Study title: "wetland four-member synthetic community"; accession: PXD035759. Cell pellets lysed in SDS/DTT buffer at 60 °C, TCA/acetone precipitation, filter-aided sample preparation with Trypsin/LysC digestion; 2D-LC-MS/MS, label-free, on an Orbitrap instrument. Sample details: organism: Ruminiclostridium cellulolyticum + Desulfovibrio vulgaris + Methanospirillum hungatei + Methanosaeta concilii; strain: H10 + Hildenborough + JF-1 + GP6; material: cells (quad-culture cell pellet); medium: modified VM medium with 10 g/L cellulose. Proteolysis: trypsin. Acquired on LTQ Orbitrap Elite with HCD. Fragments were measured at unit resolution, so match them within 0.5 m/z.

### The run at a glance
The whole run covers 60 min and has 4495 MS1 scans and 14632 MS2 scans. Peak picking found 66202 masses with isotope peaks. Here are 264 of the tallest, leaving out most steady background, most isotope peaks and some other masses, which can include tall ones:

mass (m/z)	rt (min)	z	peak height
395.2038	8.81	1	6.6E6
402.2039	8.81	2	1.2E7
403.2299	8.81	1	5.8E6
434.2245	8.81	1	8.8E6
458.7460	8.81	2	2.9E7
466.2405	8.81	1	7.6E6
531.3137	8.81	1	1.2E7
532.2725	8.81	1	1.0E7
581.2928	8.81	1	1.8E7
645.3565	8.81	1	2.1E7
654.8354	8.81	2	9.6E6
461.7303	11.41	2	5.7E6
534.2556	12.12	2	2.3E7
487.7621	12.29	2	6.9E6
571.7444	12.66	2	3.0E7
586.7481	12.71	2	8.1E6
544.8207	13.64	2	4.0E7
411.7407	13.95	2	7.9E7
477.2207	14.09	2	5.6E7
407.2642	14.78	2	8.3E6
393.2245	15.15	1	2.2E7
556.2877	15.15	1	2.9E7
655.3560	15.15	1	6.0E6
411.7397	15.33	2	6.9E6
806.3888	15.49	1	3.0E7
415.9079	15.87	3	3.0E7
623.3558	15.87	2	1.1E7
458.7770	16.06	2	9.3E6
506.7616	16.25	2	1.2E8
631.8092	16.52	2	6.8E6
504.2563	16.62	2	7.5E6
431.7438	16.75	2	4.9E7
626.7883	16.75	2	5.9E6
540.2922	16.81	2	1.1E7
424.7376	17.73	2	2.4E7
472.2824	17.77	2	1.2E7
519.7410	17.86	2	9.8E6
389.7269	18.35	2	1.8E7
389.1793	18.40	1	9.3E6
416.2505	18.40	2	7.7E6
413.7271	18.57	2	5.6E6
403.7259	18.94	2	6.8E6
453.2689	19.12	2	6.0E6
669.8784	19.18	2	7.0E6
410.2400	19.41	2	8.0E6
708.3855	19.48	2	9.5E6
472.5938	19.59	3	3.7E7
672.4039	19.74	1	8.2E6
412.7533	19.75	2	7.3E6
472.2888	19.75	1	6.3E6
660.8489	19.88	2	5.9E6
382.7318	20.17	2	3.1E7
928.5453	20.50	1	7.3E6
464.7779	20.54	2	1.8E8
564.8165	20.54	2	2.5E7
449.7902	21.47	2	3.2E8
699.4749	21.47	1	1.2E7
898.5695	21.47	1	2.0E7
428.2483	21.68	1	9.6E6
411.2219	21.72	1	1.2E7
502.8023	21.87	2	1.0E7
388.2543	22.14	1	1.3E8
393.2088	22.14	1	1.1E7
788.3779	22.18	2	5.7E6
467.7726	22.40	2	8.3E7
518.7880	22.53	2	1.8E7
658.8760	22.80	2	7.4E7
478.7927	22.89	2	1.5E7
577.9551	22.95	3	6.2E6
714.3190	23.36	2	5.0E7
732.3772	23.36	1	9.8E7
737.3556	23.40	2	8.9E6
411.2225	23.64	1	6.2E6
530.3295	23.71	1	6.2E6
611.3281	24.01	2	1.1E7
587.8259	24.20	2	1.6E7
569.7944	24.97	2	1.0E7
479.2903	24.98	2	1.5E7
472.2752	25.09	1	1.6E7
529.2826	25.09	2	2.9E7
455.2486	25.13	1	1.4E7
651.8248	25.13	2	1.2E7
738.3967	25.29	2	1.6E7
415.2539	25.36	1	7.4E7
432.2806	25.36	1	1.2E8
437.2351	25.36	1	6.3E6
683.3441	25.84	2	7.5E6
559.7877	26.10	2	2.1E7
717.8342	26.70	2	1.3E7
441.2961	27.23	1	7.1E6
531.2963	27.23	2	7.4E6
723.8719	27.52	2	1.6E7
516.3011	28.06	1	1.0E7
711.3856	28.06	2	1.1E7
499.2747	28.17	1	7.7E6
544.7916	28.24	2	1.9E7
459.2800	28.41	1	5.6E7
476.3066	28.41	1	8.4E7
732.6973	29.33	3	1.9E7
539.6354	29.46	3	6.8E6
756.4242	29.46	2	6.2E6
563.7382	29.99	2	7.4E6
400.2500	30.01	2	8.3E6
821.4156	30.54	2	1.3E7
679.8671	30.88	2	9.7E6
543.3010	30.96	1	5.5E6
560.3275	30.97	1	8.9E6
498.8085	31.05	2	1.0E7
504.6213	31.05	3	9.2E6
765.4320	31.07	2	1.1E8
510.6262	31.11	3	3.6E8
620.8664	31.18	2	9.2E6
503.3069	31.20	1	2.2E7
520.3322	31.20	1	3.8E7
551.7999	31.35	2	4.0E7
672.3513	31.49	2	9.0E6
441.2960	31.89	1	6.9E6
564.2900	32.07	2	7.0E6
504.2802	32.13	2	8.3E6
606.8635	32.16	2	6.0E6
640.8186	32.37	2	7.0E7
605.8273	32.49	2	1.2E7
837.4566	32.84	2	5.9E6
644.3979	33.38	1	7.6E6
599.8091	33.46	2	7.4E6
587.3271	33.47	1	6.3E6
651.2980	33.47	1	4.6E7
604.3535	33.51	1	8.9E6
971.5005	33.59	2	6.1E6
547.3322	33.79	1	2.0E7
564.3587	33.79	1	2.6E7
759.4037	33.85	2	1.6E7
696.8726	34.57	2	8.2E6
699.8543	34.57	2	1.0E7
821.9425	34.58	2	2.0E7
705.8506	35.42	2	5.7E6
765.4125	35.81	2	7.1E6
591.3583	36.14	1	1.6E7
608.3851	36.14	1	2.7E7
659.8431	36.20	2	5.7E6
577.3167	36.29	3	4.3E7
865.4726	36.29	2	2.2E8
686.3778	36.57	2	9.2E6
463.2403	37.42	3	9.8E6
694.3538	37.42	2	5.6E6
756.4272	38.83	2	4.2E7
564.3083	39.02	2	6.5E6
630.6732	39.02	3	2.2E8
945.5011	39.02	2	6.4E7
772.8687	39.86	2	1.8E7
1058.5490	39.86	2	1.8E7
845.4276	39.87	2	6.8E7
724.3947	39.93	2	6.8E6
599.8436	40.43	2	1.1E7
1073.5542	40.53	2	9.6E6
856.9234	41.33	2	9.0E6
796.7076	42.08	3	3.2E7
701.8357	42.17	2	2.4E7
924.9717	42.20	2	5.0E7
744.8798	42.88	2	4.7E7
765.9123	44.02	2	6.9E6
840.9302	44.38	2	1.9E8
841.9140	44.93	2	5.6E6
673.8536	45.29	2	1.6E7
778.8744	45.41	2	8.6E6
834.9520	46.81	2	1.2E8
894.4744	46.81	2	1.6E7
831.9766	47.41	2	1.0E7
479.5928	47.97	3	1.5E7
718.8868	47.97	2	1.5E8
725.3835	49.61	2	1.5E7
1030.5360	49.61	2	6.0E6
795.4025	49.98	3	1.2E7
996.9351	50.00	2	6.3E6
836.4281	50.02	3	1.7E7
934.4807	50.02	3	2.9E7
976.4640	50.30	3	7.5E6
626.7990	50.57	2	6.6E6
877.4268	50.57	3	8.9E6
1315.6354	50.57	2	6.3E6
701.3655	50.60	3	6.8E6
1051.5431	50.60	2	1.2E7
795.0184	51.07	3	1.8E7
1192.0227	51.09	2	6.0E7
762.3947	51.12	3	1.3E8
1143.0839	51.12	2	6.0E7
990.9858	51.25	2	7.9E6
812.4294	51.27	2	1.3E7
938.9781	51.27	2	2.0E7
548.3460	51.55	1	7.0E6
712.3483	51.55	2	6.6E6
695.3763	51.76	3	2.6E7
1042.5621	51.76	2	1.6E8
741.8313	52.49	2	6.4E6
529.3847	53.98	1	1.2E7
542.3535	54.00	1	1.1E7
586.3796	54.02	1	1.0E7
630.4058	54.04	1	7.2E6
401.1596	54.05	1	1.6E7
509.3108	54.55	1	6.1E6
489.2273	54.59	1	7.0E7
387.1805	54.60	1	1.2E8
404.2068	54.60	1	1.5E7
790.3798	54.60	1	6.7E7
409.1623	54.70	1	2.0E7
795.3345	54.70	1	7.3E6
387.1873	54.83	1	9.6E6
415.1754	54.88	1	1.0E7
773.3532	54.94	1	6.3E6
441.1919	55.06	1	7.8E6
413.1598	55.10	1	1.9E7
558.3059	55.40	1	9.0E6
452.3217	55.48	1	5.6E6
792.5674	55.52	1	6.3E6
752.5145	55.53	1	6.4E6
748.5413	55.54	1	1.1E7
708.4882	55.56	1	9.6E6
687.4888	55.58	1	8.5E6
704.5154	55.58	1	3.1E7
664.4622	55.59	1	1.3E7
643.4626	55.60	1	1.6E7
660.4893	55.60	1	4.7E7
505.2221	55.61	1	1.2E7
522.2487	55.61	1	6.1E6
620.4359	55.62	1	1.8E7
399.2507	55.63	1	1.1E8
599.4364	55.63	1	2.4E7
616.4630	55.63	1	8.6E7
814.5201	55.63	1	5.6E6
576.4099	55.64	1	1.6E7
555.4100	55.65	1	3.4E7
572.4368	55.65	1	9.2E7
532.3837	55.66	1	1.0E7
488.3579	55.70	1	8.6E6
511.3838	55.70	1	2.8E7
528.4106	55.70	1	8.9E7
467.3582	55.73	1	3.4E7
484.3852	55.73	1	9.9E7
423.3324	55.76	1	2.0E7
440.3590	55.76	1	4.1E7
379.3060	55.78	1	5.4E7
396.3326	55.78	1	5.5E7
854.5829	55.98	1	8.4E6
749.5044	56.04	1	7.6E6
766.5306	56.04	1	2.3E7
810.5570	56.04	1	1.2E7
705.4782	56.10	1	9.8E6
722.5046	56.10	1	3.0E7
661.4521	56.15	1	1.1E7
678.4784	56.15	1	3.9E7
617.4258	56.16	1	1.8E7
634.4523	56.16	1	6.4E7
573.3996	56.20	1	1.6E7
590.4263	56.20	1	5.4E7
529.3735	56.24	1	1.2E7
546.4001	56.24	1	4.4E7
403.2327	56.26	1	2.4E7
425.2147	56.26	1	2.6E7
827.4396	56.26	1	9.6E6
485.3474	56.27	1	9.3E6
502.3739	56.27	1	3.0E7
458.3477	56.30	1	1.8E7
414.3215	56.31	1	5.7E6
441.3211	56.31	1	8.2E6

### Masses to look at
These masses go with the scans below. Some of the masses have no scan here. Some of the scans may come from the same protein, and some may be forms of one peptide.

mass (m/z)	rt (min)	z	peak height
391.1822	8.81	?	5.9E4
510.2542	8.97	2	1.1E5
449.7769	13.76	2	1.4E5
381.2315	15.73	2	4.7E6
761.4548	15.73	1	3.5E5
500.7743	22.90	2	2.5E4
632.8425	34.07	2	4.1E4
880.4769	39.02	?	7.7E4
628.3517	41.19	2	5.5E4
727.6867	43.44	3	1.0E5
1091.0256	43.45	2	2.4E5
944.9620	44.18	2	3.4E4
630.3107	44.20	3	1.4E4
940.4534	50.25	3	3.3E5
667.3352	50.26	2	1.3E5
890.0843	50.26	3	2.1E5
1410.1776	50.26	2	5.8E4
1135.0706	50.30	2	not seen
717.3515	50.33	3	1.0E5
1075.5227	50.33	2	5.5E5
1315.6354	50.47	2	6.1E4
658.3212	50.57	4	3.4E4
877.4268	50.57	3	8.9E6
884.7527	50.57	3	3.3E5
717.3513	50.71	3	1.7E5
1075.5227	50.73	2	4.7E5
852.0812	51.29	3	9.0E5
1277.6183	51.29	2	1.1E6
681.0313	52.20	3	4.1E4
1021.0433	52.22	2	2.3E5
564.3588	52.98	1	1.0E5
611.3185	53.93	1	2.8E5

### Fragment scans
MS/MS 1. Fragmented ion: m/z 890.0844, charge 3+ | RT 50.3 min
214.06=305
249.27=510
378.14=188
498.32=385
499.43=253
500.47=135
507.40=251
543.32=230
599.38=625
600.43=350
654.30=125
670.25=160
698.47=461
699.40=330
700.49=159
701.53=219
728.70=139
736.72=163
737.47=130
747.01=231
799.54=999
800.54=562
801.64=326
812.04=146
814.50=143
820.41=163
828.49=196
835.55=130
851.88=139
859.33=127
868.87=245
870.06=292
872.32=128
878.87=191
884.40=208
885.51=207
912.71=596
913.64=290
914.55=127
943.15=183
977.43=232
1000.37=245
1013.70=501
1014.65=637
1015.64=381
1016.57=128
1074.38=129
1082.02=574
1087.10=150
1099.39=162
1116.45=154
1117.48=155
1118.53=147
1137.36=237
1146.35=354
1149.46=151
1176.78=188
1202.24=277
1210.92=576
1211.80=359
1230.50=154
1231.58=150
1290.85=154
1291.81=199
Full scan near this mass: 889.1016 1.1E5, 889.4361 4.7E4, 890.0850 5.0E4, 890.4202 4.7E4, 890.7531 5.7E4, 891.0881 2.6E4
Assignments: b2 (249.27) | b3 (378.14) | y4 (498.32) | y9(2+) or b4 (507.40) | y5 (599.38) | b5 (670.25) | y6 (698.47) | b12(2+) (747.01) | y7 (799.54) | y7 isotope (800.54) | b13(2+) (828.49) | b14-18(2+) (870.06) | b14(2+) (878.87) | prec-18(3+) (884.40) | y8 (912.71) | y8 isotope (913.64) | y16(2+) (943.15) | b8 (1000.37) | y9 (1013.70) | y18(2+) (1082.02) | b9 (1137.36) | y19(2+) (1146.35) | y10 (1176.78) | y20(2+) (1210.92) | y11 (1290.85)
Candidate sequences:
* TM[+15.9949]EEYNDTDIQNYTLTVTPILR, carrying a sodium ion in place of a proton (+21.982 Da) at an undetermined site, very likely

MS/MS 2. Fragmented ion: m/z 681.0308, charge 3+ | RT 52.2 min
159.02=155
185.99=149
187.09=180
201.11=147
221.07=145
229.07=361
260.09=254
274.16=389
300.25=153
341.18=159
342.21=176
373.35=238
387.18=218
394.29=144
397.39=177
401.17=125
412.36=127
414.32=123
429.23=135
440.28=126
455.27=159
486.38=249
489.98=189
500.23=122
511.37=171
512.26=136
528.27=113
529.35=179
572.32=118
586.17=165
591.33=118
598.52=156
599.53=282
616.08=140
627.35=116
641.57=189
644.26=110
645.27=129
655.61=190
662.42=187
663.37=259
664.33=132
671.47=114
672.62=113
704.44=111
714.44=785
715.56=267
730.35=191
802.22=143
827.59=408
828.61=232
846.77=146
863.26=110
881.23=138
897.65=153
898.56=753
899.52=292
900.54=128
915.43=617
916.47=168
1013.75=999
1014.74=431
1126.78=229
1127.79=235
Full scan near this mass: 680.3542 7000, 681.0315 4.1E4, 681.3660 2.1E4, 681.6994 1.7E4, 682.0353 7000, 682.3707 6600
Assignments: b2 (159.02) | b3 (274.16) | y5(2+) (300.25) | y3 (373.35) | b4 (387.18) | y7(2+) (414.32) | y4 (486.38) | b11(2+) (572.32) | y5 (599.53) | y6 (714.44) | y6 isotope (715.56) | b7 (730.35) | y7 (827.59) | y7 isotope (828.61) | y8 (898.56) | y8 isotope (899.52) | b9 (915.43) | b9 isotope (916.47) | y9 (1013.75) | y9 isotope (1014.74) | y10 (1126.78)
Candidate sequences:
* TGDINNDGQIDALDLLLLK, near certain

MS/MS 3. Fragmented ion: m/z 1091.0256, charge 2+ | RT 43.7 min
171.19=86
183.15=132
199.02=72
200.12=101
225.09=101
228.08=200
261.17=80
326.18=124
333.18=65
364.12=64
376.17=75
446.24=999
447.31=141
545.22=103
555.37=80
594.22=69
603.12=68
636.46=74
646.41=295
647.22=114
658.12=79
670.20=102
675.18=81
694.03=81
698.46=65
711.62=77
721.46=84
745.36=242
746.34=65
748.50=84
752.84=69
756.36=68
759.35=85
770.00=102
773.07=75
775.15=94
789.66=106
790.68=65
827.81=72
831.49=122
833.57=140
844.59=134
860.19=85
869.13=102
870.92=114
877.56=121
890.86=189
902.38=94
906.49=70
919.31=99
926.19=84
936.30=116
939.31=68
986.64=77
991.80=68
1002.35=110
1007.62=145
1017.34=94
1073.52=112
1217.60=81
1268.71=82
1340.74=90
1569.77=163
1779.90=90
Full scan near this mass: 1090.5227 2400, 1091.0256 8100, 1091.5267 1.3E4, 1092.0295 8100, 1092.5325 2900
Assignments: a2 (200.12) | b2 (228.08) | y4 (446.24) | y4 isotope (447.31) | y5 (545.22) | b6-18 (594.22) | y6 (646.41) | y6 isotope (647.22) | y7 (745.36) | y7 isotope (746.34) | y8 (844.59) | y15(2+) (890.86) | b9-17 (939.31) | y9 (1007.62) | y11 (1340.74) | y13 (1569.77) | y15 (1779.90)
Candidate sequences:
* NLSSPIDNDW[+31.9898]YVVTVPSSR, very likely

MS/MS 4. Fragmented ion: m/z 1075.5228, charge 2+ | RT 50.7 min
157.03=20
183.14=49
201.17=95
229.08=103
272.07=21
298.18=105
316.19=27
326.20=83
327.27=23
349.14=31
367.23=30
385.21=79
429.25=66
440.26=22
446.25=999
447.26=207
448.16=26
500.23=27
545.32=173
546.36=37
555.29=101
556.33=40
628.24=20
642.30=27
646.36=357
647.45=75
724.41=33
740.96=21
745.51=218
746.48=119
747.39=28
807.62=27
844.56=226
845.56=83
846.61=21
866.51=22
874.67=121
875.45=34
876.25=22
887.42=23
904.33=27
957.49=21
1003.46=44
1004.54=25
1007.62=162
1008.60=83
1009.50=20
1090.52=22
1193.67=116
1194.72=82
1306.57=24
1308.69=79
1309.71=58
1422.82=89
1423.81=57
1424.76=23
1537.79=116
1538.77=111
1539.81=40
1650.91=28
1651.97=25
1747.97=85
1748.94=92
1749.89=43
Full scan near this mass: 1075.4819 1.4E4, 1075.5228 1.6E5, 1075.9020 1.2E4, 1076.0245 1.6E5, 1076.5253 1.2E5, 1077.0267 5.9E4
Compared with scan 3, the neutral mass is about 31.01 Da lighter. Shared peaks include scan 3's y4, y5, y6, y7, y8 and y9.
Assignments: a2 (201.17) | b2 (229.08) | b3-18 (298.18) | b3 (316.19) | y3 (349.14) | b4-18 (385.21) | y4-17 (429.25) | y4 (446.25) | y4 isotope (447.26) | b5 (500.23) | y5 (545.32) | y5 isotope (546.36) | y6 (646.36) | y6 isotope (647.45) | y7 (745.51) | y7 isotope (746.48) | y8 (844.56) | y8 isotope (845.56) | y15(2+) (874.67) | b9 (957.49) | y9 (1007.62) | y9 isotope (1008.60) | y10 (1193.67) | y10 isotope (1194.72) | b11 (1306.57) | y11 (1308.69) | y11 isotope (1309.71) | y12 (1422.82) | y12 isotope (1423.81) | y13 (1537.79) | y13 isotope (1538.77) | y14 (1650.91) | y14 isotope (1651.97) | y15 (1747.97) | y15 isotope (1748.94)
Candidate sequences:
* N[+0.9840]LSSPIDNDWYVVTVPSSR, near certain

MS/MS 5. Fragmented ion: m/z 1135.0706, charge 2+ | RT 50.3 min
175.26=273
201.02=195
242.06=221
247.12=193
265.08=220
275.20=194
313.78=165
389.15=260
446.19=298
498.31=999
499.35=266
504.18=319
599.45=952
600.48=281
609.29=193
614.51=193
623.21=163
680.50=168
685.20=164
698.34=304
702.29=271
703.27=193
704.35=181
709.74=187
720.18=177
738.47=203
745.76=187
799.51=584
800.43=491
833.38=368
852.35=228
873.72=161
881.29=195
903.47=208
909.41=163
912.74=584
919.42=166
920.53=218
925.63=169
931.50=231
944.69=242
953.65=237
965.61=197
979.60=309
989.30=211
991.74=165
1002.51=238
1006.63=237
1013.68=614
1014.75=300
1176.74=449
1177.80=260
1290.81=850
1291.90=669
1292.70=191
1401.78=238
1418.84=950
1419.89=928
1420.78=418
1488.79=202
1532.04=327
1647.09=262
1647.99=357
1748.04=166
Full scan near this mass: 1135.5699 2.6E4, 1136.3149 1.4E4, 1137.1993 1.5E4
Against scan 1, this peptide measures about 399.10 Da lighter. The peaks in common include scan 1's y4, y5, y6, y7, y8, y9, y10 and y11. Moved by the same mass: that scan's b9 to 738.47 (b6 here).
Assignments: y1 (175.26) | a2 (265.08) | b2-18 (275.20) | b3-18 (389.15) | y4 (498.31) | y4 isotope (499.35) | b4-18 (504.18) | y5 (599.45) | y5 isotope (600.48) | b5 (623.21) | y6-18 (680.50) | y6 (698.34) | b6-18 (720.18) | b6 (738.47) | y7 (799.51) | b7-18 (833.38) | y8 (912.74) | b8 (979.60) | y17(2+) (989.30) | y9 (1013.68) | y9 isotope (1014.75) | y10 (1176.74) | y10 isotope (1177.80) | y11 (1290.81) | y11 isotope (1291.90) | y12-17 (1401.78) | y12 (1418.84) | y12 isotope (1419.89) | y13 (1532.04) | y14 (1647.09) | y15 (1748.04)
Candidate sequences:
* EYNDTDIQNYTLTVTPILR, near certain

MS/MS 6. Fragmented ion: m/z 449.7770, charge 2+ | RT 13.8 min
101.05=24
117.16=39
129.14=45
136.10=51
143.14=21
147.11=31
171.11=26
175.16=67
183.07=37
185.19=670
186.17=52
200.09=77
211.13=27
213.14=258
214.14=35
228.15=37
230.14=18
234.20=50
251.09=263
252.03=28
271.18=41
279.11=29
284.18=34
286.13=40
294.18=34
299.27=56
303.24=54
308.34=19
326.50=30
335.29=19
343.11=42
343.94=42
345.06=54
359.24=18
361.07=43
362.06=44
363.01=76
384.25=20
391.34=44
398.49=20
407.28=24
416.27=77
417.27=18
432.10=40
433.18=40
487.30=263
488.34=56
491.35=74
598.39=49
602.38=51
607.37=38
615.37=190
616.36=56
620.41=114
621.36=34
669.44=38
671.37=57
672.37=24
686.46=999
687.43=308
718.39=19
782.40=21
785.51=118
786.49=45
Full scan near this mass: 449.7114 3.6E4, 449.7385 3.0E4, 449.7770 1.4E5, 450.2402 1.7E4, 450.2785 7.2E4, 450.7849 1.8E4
Assignments: y1 (175.16) | a2 (185.19) | b2 (213.14) | b3 (284.18) | y2-17 (286.13) | y2 (303.24) | y3 (416.27) | y3 isotope (417.27) | y4 (487.30) | y4 isotope (488.34) | y5-17 (598.39) | y5 (615.37) | y5 isotope (616.36) | y6-17 (669.44) | y6 (686.46) | y6 isotope (687.43) | y7 (785.51) | y7 isotope (786.49)
Candidate sequences:
* LVAQAIQR, near certain

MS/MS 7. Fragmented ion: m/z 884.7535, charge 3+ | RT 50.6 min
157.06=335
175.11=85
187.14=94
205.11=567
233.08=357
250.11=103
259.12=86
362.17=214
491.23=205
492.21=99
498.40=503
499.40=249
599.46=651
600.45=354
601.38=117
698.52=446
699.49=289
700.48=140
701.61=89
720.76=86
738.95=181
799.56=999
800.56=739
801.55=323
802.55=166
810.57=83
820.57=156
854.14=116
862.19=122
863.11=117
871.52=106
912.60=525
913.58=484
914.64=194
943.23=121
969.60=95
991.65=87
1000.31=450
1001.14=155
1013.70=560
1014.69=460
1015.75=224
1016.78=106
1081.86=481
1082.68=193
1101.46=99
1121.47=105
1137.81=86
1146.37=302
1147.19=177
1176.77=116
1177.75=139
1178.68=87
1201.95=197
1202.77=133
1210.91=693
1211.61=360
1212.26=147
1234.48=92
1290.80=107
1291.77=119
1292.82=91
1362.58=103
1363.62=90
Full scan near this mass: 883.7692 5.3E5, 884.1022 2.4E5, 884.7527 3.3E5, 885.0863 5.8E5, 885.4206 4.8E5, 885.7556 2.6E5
Against scan 1, the neutral mass is about 15.99 Da lighter. The peaks in common include that scan's y8, y9, y10, y11, y16(2+), y18(2+), y19(2+) and y20(2+). Moved by the same mass, divided by the ion's charge: scan 1's b2 to 233.08, b3 to 362.17, b9 to 1121.47, b12(2+) to 738.95, b13(2+) to 820.57.
Assignments: y1-18 (157.06) | y1 (175.11) | a2 (205.11) | b2 (233.08) | b3 (362.17) | b4 (491.23) | y4 (498.40) | y5 (599.46) | y6 (698.52) | b12(2+) (738.95) | y7 (799.56) | b13(2+) (820.57) | y8 (912.60) | y16(2+) (943.23) | y17(2+) (1000.31) | y9 (1013.70) | y9 isotope (1014.69) | y18(2+) (1081.86) | b9 (1121.47) | y19(2+) (1146.37) | y10 (1176.77) | y20(2+) (1210.91) | b10 (1234.48) | y11 (1290.80) | b11 (1362.58) | b11 isotope (1363.62)
Candidate sequences:
* TMEEYNDTDIQNYTLTVTPILR, carrying a sodium ion in place of a proton (+21.982 Da) at an undetermined site, very likely

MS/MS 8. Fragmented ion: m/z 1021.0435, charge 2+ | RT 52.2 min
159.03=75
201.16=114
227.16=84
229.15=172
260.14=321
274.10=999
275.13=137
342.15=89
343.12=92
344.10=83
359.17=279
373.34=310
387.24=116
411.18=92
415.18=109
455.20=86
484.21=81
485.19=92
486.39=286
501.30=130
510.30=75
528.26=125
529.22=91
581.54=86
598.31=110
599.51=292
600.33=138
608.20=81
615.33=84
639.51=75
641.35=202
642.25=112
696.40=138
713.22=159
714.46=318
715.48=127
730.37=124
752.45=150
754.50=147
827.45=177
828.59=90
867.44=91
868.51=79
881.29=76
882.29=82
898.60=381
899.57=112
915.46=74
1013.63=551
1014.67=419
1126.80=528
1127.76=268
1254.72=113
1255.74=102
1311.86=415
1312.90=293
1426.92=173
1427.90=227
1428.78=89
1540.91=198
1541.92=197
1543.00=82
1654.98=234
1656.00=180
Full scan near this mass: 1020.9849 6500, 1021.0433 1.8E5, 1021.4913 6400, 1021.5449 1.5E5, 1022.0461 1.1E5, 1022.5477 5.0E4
The same neutral mass as scan 2, in a different charge state and at about the same time. Shared peaks include that scan's y3, y4, y5, y6, y7, y8, y9 and y10.
Assignments: b2 (159.03) | y2 (260.14) | b3 (274.10) | a4 (359.17) | y3 (373.34) | b4 (387.24) | b5-17 (484.21) | y4 (486.39) | b5 (501.30) | y5-18 (581.54) | b6-17 (598.31) | y5 (599.51) | y5 isotope (600.33) | b6 (615.33) | y6-18 (696.40) | b7-17 (713.22) | y6 (714.46) | y6 isotope (715.48) | b7 (730.37) | y7 (827.45) | y7 isotope (828.59) | y8 (898.60) | y8 isotope (899.57) | b9 (915.46) | y9 (1013.63) | y9 isotope (1014.67) | y10 (1126.80) | y10 isotope (1127.76) | y11 (1254.72) | y11 isotope (1255.74) | y12 (1311.86) | y12 isotope (1312.90) | y13 (1426.92) | y14 (1540.91) | y14 isotope (1541.92) | y15 (1654.98) | y15 isotope (1656.00)
Candidate sequences:
* TGDINNDGQIDALDLLLLK, near certain

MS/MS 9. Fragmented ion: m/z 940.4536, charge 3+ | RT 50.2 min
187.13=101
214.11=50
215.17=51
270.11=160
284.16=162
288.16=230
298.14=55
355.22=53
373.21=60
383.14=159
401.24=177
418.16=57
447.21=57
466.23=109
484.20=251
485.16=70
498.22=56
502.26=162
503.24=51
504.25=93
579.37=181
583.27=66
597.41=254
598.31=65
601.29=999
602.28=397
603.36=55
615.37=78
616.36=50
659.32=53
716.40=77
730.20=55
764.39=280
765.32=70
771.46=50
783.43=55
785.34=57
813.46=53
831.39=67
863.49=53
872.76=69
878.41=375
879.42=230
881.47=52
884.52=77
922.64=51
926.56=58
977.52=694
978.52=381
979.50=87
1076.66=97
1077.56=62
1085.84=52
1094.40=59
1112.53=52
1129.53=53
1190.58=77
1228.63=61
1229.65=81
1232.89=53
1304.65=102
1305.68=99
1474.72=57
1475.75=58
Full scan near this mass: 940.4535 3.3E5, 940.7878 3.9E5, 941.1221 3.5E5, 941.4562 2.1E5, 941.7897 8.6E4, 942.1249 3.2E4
Assignments: b2 (187.13) | b3-18 (270.11) | y3 (284.16) | b3 (288.16) | a4 (373.21) | b4-18 or y7(2+) (383.14) | b4 (401.24) | y4 (447.21) | b5-18 (484.20) | b5-18 isotope (485.16) | b5 (502.26) | b5 isotope (503.24) | y5 (504.25) | y6-18 (583.27) | b6-18 (597.41) | b6-18 isotope (598.31) | y6 (601.29) | y6 isotope (602.28) | b6 (615.37) | b7 (716.40) | y7 (764.39) | y7 isotope (765.32) | b8-18 (813.46) | b8 (831.39) | b17-18(2+) (863.49) | y8 (878.41) | y8 isotope (879.42) | y17(2+) (881.47) | b9-18 (926.56) | y9 (977.52) | y9 isotope (978.52) | y10 (1076.66) | y10 isotope (1077.56) | y11 (1190.58) | y12 (1304.65) | y12 isotope (1305.68) | y14 (1474.72) | y14 isotope (1475.75)
Candidate sequences:
* ADTITITDLNGTEGLNNVVNYPGYGAH, near certain

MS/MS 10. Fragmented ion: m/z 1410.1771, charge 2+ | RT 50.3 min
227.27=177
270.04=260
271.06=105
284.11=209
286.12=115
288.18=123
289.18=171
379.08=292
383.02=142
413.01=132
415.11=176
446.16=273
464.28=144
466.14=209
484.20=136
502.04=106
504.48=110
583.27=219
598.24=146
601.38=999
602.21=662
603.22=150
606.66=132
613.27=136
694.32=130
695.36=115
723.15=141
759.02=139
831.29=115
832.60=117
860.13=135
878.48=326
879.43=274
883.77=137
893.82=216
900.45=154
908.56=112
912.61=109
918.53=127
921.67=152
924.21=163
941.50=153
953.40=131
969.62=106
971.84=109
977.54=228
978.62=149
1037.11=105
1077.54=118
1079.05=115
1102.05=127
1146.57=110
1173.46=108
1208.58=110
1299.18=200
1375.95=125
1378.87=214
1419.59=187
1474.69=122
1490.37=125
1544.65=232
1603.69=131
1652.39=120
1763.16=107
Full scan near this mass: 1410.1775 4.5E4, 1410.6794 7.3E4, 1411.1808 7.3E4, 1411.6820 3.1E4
The same neutral mass as scan 9, at another charge and at about the same time. The peaks in common include scan 9's b3, y3, y6, y8, y9 and y14.
Assignments: y2 (227.27) | y3 (284.11) | b3 (288.18) | y6-18 (583.27) | y6 (601.38) | y8 (878.48) | y9 (977.54) | y9 isotope (978.62) | y14 (1474.69) | y15 (1603.69)
Candidate sequences:
* ADTITITDLNGTEGLNNVVNYPGYGAH, very likely

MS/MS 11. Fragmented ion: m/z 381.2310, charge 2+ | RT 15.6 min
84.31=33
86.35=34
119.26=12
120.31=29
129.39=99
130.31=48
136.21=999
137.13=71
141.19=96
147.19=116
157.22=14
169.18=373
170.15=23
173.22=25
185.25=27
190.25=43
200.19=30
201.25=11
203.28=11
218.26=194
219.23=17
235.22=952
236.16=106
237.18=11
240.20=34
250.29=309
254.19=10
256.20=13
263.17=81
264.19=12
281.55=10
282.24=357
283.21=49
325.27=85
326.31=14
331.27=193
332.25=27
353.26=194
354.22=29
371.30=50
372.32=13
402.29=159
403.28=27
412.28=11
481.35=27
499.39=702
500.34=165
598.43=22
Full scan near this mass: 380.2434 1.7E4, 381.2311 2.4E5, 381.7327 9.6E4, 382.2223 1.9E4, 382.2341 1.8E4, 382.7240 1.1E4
Assignments: y1 (147.19) | y2-18 (200.19) | y2 (218.26) | a2 (235.22) | y5(2+) (250.29) | b2 (263.17) | y3 (331.27) | y4 (402.29) | y5-18 (481.35) | y5 (499.39) | y5 isotope (500.34) | y6 (598.43)
Candidate sequences:
* YVPALAK, near certain

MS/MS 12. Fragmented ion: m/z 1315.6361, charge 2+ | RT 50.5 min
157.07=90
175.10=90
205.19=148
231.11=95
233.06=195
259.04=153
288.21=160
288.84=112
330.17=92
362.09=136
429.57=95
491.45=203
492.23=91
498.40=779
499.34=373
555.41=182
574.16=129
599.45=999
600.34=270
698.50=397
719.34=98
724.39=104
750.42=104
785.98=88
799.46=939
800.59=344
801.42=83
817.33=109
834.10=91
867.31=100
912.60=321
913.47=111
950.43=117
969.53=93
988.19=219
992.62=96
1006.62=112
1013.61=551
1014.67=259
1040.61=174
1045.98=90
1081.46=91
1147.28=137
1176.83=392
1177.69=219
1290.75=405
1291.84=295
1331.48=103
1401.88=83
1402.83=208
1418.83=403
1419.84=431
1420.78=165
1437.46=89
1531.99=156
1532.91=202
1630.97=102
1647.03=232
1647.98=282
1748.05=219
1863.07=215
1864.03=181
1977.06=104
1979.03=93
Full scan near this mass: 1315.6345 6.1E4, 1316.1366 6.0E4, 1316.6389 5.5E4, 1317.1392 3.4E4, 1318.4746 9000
Compared with scan 7, the neutral mass is about 21.98 Da lighter. Recurring here: scan 7's y4, y5, y6, y7, y8, y9, y10 and y11.
Assignments: y1-18 (157.07) | y1 (175.10) | a2 (205.19) | b2 (233.06) | y2 (288.21) | b3 (362.09) | y4 (498.40) | y5 (599.45) | y5 isotope (600.34) | y6 (698.50) | b6-18 (750.42) | y7 (799.46) | y7 isotope (800.59) | y8 (912.60) | y8 isotope (913.47) | y9 (1013.61) | y9 isotope (1014.67) | b9-18 (1081.46) | y10 (1176.83) | y10 isotope (1177.69) | y11 (1290.75) | y11 isotope (1291.84) | y12-17 (1401.88) | y12 (1418.83) | y12 isotope (1419.84) | y13 (1531.99) | y14 (1647.03) | y14 isotope (1647.98) | y15 (1748.05) | y16 (1863.07) | y16 isotope (1864.03) | y17 (1977.06)
Candidate sequences:
* TMEEYNDTDIQNYTLTVTPILR, near certain

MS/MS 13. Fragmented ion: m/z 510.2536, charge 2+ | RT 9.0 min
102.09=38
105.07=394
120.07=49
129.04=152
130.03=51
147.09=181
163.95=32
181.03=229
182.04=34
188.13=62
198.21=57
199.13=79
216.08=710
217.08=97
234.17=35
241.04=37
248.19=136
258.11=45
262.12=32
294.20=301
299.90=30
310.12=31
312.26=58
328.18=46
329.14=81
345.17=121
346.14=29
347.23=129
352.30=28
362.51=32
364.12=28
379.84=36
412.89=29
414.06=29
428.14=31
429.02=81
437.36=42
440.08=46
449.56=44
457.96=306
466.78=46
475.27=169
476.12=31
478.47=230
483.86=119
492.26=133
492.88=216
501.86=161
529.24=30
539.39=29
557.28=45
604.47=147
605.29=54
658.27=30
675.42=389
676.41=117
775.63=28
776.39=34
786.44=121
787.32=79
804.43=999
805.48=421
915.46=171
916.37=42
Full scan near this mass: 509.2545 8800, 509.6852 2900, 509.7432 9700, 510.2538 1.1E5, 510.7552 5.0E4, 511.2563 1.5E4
Assignments: y1-18 (129.04) | y1 (147.09) | a2 (188.13) | b2-18 (198.21) | b2-17 (199.13) | b2 (216.08) | y2 (248.19) | b3-17 (328.18) | b3 (345.17) | y3 (347.23) | y8-18(2+) (457.96) | y8(2+) (466.78) | y4 (475.27) | y4 isotope (476.12) | y5 (604.47) | y5 isotope (605.29) | y6-17 (658.27) | y6 (675.42) | y6 isotope (676.41) | y7-18 (786.44) | y7 (804.43) | y7 isotope (805.48) | y8-17 (915.46) | y8-17 isotope (916.37)
Candidate sequences:
* SQEAEQVTK, near certain

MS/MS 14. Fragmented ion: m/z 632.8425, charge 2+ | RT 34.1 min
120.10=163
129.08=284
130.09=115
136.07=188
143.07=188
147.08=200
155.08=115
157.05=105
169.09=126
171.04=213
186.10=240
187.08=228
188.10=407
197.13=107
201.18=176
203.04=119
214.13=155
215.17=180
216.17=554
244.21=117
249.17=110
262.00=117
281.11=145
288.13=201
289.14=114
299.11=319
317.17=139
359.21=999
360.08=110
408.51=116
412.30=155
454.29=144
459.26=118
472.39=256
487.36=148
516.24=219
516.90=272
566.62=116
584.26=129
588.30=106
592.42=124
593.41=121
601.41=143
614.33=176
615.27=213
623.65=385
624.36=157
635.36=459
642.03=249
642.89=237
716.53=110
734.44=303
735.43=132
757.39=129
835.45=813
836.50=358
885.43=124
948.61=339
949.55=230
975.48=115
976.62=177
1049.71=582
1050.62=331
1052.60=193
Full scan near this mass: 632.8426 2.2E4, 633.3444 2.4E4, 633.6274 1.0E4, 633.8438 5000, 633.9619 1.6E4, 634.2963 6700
Assignments: y1-18 (129.08) | immonium Y (136.07) | y1 (147.08) | a2 (188.10) | b2 (216.17) | b3-18 (299.11) | b3 (317.17) | y3 (359.21) | y3 isotope (360.08) | b4-18 (412.30) | y4-18 (454.29) | y4 (472.39) | prec-18(2+) (623.65) | y5 (635.36) | y6 (734.44) | y6 isotope (735.43) | y7 (835.45) | y7 isotope (836.50) | y8 (948.61) | y8 isotope (949.55) | y9 (1049.71) | y9 isotope (1050.62)
Candidate sequences:
* NTTLTVYLPDK, near certain

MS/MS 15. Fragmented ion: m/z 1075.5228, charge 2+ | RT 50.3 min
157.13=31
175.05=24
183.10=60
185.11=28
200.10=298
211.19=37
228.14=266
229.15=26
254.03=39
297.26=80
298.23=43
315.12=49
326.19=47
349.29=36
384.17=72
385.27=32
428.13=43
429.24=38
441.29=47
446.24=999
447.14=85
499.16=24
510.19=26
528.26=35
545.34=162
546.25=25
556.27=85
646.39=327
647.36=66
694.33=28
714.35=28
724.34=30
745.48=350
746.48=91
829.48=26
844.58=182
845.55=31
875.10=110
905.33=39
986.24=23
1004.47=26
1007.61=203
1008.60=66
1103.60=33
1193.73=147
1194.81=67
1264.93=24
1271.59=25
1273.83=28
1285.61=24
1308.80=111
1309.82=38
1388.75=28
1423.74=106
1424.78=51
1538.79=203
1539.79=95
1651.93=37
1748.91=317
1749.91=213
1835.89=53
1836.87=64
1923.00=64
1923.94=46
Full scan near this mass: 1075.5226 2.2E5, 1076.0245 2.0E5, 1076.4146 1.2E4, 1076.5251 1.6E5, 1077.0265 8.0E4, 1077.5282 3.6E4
The same precursor as scan 4 and at about the same time. A modification may sit on another residue here, which would move the fragments between the two sites. Shared peaks include scan 4's y5, y6, y7, y8, y9, y10, y11 and y15(2+).
Assignments: y1-18 (157.13) | y1 (175.05) | a2 (200.10) | b2-17 (211.19) | b2 (228.14) | b3-18 (297.26) | b3 (315.12) | y3 (349.29) | b4-18 (384.17) | y4 (446.24) | y4 isotope (447.14) | b5 (499.16) | y5-17 (528.26) | y5 (545.34) | y5 isotope (546.25) | y6 (646.39) | y6 isotope (647.36) | y7 (745.48) | y7 isotope (746.48) | y8 (844.58) | y8 isotope (845.55) | y15(2+) (875.10) | y9 (1007.61) | y9 isotope (1008.60) | y10 (1193.73) | y10 isotope (1194.81) | y11 (1308.80) | y11 isotope (1309.82) | b12-17 (1388.75) | y12 (1423.74) | y12 isotope (1424.78) | y13 (1538.79) | y13 isotope (1539.79) | y14 (1651.93) | y15 (1748.91) | y15 isotope (1749.91) | y16 (1835.89) | y16 isotope (1836.87) | y17 (1923.00) | y17 isotope (1923.94)
Candidate sequences:
* NLSSPIDN[+0.9840]DWYVVTVPSSR, near certain

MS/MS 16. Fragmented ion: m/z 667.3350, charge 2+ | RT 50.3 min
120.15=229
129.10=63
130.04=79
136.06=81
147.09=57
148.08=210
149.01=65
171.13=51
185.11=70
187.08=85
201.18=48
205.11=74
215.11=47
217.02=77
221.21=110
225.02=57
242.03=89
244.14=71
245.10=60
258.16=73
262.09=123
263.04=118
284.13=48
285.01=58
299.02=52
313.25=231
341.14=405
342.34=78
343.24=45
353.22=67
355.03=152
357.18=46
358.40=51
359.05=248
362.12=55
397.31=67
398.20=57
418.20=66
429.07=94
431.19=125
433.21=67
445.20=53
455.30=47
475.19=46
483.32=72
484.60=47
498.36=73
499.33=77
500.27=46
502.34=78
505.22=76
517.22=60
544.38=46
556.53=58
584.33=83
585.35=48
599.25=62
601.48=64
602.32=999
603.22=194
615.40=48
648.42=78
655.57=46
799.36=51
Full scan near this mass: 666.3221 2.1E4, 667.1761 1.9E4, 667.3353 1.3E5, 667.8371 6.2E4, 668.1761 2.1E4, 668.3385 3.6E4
Assignments: y1-18 (130.04) | y1 (148.08) | y2-18 (187.08) | y2 (205.11) | y3-18 (244.14) | y3 (262.09) | b3 (362.12) | y5 (418.20) | b4-18 (431.19) | y6 (505.22) | b5-18 (544.38) | y7-18 (584.33) | y7 (602.32) | y7 isotope (603.22)
Candidate sequences:
* FDVSIGLPSGVGGE, near certain

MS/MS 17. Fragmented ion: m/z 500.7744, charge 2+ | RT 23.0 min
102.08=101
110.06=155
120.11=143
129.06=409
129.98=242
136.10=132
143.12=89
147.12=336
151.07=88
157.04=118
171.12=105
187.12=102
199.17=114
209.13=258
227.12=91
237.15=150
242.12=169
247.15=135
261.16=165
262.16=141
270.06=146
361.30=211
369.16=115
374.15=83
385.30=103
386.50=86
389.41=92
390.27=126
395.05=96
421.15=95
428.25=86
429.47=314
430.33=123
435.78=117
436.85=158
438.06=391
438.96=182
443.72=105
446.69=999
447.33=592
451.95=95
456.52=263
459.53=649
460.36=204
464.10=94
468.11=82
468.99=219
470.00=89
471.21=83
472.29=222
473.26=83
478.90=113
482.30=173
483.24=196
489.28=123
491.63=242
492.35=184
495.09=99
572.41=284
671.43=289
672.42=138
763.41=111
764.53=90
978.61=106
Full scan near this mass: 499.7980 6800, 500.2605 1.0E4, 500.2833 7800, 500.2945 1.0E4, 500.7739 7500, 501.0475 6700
Assignments: none
Candidate sequences: unassigned

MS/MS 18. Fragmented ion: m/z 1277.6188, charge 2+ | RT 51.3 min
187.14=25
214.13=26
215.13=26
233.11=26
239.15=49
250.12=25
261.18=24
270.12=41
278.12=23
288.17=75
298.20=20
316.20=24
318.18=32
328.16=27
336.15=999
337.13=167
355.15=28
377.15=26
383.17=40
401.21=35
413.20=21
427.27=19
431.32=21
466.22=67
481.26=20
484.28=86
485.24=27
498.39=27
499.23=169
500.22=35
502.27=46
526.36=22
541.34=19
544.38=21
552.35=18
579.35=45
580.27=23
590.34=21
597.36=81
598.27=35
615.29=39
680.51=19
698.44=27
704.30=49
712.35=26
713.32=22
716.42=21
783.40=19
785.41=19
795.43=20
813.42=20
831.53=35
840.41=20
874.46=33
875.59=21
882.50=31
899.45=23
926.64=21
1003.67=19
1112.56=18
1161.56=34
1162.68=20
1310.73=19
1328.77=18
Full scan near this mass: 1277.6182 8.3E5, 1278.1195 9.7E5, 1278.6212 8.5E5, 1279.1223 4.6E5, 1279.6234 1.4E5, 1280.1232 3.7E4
Compared with scan 9, this peptide measures about 265.12 Da lighter. Recurring here: that scan's b2, b3, b4, b5, b6, b7 and b8. Moved by the same mass: that scan's y5 to 239.15 (y2 here), y6 to 336.15 (y3 here), y7 to 499.23 (y4 here), y9 to 712.35 (y6 here).
Assignments: b2 (187.14) | y2 (239.15) | b3-18 (270.12) | b3 (288.17) | y3-18 (318.18) | y3 (336.15) | b4-18 (383.17) | b4 (401.21) | y4-18 (481.26) | b5-18 (484.28) | y4 (499.23) | y4 isotope (500.22) | b5 (502.27) | b6-18 (597.36) | b6 (615.29) | b7-18 (698.44) | y6 (712.35) | b7 (716.42) | b8-18 (813.42) | b8 (831.53) | b9-18 (926.64)
Candidate sequences:
* ADTITITDLNGTEGLNNVVNYPGY, very likely

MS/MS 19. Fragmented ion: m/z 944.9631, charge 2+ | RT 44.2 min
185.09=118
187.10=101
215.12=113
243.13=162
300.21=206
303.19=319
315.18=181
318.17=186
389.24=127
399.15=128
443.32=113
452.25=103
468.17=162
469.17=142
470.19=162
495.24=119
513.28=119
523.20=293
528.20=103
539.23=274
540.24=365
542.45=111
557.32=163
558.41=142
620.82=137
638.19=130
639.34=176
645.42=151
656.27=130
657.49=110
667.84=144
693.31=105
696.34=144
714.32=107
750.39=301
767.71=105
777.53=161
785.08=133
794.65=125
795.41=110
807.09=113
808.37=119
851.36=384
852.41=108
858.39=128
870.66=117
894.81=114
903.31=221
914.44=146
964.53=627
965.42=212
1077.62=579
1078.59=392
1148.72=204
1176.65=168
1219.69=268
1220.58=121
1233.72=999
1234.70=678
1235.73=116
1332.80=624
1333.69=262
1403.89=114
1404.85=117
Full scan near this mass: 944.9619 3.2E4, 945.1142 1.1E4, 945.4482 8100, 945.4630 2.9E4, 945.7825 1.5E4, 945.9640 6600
Assignments: y3 (303.19) | b5-18 (468.17) | b6-18 or y11(2+) (539.23) | b6-17 (540.24) | b6 (557.32) | b7-17 (639.34) | b7 (656.27) | y7 (693.31) | b8-17 (696.34) | y8 (750.39) | y9 (851.36) | y9 isotope (852.41) | y10 (964.53) | y10 isotope (965.42) | y11 (1077.62) | y11 isotope (1078.59) | y12 (1176.65) | y13 (1233.72) | y13 isotope (1234.70) | y14 (1332.80) | y14 isotope (1333.69) | y15 (1403.89) | y15 isotope (1404.85)
Candidate sequences:
* EAGNNAVGVILTGMGSDGAR, near certain

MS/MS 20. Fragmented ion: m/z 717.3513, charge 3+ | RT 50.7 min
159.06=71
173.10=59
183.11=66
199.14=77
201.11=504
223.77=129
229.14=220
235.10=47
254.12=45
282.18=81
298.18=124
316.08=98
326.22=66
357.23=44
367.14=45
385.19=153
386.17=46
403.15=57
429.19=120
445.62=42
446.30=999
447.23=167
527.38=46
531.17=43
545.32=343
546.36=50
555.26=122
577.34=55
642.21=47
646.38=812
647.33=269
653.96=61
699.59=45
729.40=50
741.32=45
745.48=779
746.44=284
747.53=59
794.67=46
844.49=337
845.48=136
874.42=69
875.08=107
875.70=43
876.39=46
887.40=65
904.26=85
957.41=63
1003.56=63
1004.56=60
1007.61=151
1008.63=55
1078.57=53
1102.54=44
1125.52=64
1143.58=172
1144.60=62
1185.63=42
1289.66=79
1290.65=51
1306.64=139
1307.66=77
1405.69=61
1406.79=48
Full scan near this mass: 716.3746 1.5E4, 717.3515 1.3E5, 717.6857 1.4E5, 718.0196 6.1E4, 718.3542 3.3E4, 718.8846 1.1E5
The same neutral mass as scan 4, in a different charge state and at about the same time. Recurring here: scan 4's b11, y4, y5, y6, y7, y8, y9 and y15(2+).
Assignments: immonium W (159.06) | a2 (201.11) | y4(2+) (223.77) | b2 (229.14) | b3-18 (298.18) | b3 (316.08) | b4-18 (385.19) | b4 (403.15) | y4-17 (429.19) | y4 (446.30) | y4 isotope (447.23) | y5-18 (527.38) | y5 (545.32) | y5 isotope (546.36) | y6 (646.38) | y6 isotope (647.33) | b11(2+) (653.96) | y7 (745.48) | y7 isotope (746.44) | y8 (844.49) | y8 isotope (845.48) | y15(2+) (874.42) | b9 (957.41) | y9 (1007.61) | y9 isotope (1008.63) | b10-18 (1125.52) | b10 (1143.58) | b10 isotope (1144.60) | b11 (1306.64) | b11 isotope (1307.66) | b12 (1405.69) | b12 isotope (1406.79)
Candidate sequences:
* N[+0.9840]LSSPIDNDWYVVTVPSSR, near certain

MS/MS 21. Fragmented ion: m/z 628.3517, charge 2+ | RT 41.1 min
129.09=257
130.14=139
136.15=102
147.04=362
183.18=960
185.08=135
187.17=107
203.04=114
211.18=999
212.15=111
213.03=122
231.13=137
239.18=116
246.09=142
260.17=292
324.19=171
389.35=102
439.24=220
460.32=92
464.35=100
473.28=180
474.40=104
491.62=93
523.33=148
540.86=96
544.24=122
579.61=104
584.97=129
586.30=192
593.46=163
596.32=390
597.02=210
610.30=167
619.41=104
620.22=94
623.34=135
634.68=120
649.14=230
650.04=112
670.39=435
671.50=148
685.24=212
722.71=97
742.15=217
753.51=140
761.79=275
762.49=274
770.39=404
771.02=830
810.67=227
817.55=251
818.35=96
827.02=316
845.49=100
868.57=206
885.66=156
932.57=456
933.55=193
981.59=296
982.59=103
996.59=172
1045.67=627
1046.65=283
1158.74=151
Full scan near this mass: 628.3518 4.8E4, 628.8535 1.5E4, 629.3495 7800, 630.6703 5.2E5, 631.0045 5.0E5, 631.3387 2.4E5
Assignments: y1-18 (129.09) | y1 (147.04) | a2 (183.18) | b2 (211.18) | y2 (260.17) | b3 (324.19) | y3 (389.35) | b4 (439.24) | y4 (460.32) | y9(2+) (523.33) | b5 (586.30) | prec-18(2+) (619.41) | y6 (670.39) | y6 isotope (671.50) | y7 (817.55) | y7 isotope (818.35) | y8 (932.57) | y8 isotope (933.55) | b9 (996.59) | y9 (1045.67) | y9 isotope (1046.65) | y10 (1158.74)
Candidate sequences:
* PLIDM[+15.9949]PLAELK, near certain

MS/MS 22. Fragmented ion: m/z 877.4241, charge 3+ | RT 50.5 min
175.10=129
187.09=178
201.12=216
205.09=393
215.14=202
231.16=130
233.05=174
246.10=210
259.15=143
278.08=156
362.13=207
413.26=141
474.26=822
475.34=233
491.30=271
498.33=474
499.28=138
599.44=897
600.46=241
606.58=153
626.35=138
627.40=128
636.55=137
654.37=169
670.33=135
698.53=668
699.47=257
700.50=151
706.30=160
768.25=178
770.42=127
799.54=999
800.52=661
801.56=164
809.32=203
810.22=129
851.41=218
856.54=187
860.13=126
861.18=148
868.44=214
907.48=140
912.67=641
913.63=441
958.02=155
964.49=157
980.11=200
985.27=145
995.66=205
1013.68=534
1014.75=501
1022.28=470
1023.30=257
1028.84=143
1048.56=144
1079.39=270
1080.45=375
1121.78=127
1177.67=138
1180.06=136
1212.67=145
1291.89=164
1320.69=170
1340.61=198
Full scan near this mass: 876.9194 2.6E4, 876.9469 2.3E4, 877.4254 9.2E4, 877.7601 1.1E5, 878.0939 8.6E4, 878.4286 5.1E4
Same neutral mass as scan 12, in a different charge state and at about the same time. Recurring here: scan 12's b3, y1, y4, y5, y6, y7, y8 and y9.
Assignments: y1 (175.10) | a2 (205.09) | b2-18 (215.14) | b2 (233.05) | b3 (362.13) | b4 (491.30) | y4 (498.33) | y4 isotope (499.28) | y5 (599.44) | y5 isotope (600.46) | b5 (654.37) | y6 (698.53) | y6 isotope (699.47) | b6 (768.25) | y7 (799.54) | y7 isotope (800.52) | b13(2+) (809.32) | b14(2+) (860.13) | b15-18(2+) (907.48) | y8 (912.67) | y8 isotope (913.63) | b16-18(2+) (958.02) | y17-18(2+) (980.11) | y9-18 (995.66) | y9 (1013.68) | b11 (1340.61)
Candidate sequences:
* TMEEYNDTDIQNYTLTVTPILR, near certain

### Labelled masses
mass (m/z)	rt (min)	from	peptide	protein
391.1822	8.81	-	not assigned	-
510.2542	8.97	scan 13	SQEAEQVTK	Peptidase domain protein (B8I6R9)
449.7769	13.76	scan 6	LVAQAIQR	Phospho-2-dehydro-3-deoxyheptonate aldolase (B8I3Y3)
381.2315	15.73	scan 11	YVPALAK	Phospho-2-dehydro-3-deoxyheptonate aldolase (B8I3Y3)
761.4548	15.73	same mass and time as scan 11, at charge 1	YVPALAK	Phospho-2-dehydro-3-deoxyheptonate aldolase (B8I3Y3)
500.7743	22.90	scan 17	not assigned	-
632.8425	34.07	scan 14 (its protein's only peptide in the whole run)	NTTLTVYLPDK	Peptidase S1 and S6 chymotrypsin/Hap (B8I8V2) (rests on one peptide)
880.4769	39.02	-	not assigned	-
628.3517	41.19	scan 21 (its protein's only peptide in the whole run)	PLIDM[+15.9949]PLAELK	Acetyl xylan esterase (B8I517) (rests on one peptide)
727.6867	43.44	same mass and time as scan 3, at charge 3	NLSSPIDNDW[+31.9898]YVVTVPSSR	Peptidase domain protein (B8I6R9)
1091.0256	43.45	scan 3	NLSSPIDNDW[+31.9898]YVVTVPSSR	Peptidase domain protein (B8I6R9)
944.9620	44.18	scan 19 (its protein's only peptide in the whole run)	EAGNNAVGVILTGMGSDGAR	protein-glutamate methylesterase (B8I4Z3) (rests on one peptide)
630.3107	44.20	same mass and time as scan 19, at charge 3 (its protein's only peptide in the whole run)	EAGNNAVGVILTGMGSDGAR	protein-glutamate methylesterase (B8I4Z3) (rests on one peptide)
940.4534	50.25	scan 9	ADTITITDLNGTEGLNNVVNYPGYGAH	Peptidase domain protein (B8I6R9)
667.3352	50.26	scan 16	FDVSIGLPSGVGGE	Peptidase domain protein (B8I6R9)
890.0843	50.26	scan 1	TM[+15.9949]EEYNDTDIQNYTLTVTPILR and a sodium ion in place of a proton (+21.982 Da), position not fixed by the fragments	Peptidase domain protein (B8I6R9)
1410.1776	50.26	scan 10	ADTITITDLNGTEGLNNVVNYPGYGAH	Peptidase domain protein (B8I6R9)
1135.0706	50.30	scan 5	EYNDTDIQNYTLTVTPILR	Peptidase domain protein (B8I6R9)
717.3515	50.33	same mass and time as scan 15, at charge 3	NLSSPIDN[+0.9840]DWYVVTVPSSR	Peptidase domain protein (B8I6R9)
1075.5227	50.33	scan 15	NLSSPIDN[+0.9840]DWYVVTVPSSR	Peptidase domain protein (B8I6R9)
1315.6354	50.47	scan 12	TMEEYNDTDIQNYTLTVTPILR	Peptidase domain protein (B8I6R9)
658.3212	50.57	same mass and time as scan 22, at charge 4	TMEEYNDTDIQNYTLTVTPILR	Peptidase domain protein (B8I6R9)
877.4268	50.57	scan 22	TMEEYNDTDIQNYTLTVTPILR	Peptidase domain protein (B8I6R9)
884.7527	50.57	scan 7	TMEEYNDTDIQNYTLTVTPILR, carrying a sodium ion in place of a proton (+21.982 Da) at an undetermined site	Peptidase domain protein (B8I6R9)
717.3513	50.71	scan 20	N[+0.9840]LSSPIDNDWYVVTVPSSR	Peptidase domain protein (B8I6R9)
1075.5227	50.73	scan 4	N[+0.9840]LSSPIDNDWYVVTVPSSR	Peptidase domain protein (B8I6R9)
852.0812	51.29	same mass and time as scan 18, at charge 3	ADTITITDLNGTEGLNNVVNYPGY	Peptidase domain protein (B8I6R9)
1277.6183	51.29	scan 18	ADTITITDLNGTEGLNNVVNYPGY	Peptidase domain protein (B8I6R9)
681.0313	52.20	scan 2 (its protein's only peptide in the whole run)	TGDINNDGQIDALDLLLLK	cellulase (B8I0M3) (rests on one peptide)
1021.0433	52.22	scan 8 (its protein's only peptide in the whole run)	TGDINNDGQIDALDLLLLK	cellulase (B8I0M3) (rests on one peptide)
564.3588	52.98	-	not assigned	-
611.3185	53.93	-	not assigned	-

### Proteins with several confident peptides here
- Scans 1, 3, 4, 5, 7, 9, 10, 12, 13, 15, 16, 18, 20 and 22: 7 peptides of Peptidase domain protein (Ccel_2583, B8I6R9). These scans cover residues 49-57, 246-264, 322-370 and 434-447 of its 489 residues.
- Scans 6 and 11: 2 peptides of Phospho-2-dehydro-3-deoxyheptonate aldolase (Ccel_2071, B8I3Y3). These scans cover residues 279-285 and 328-335 of its 337 residues.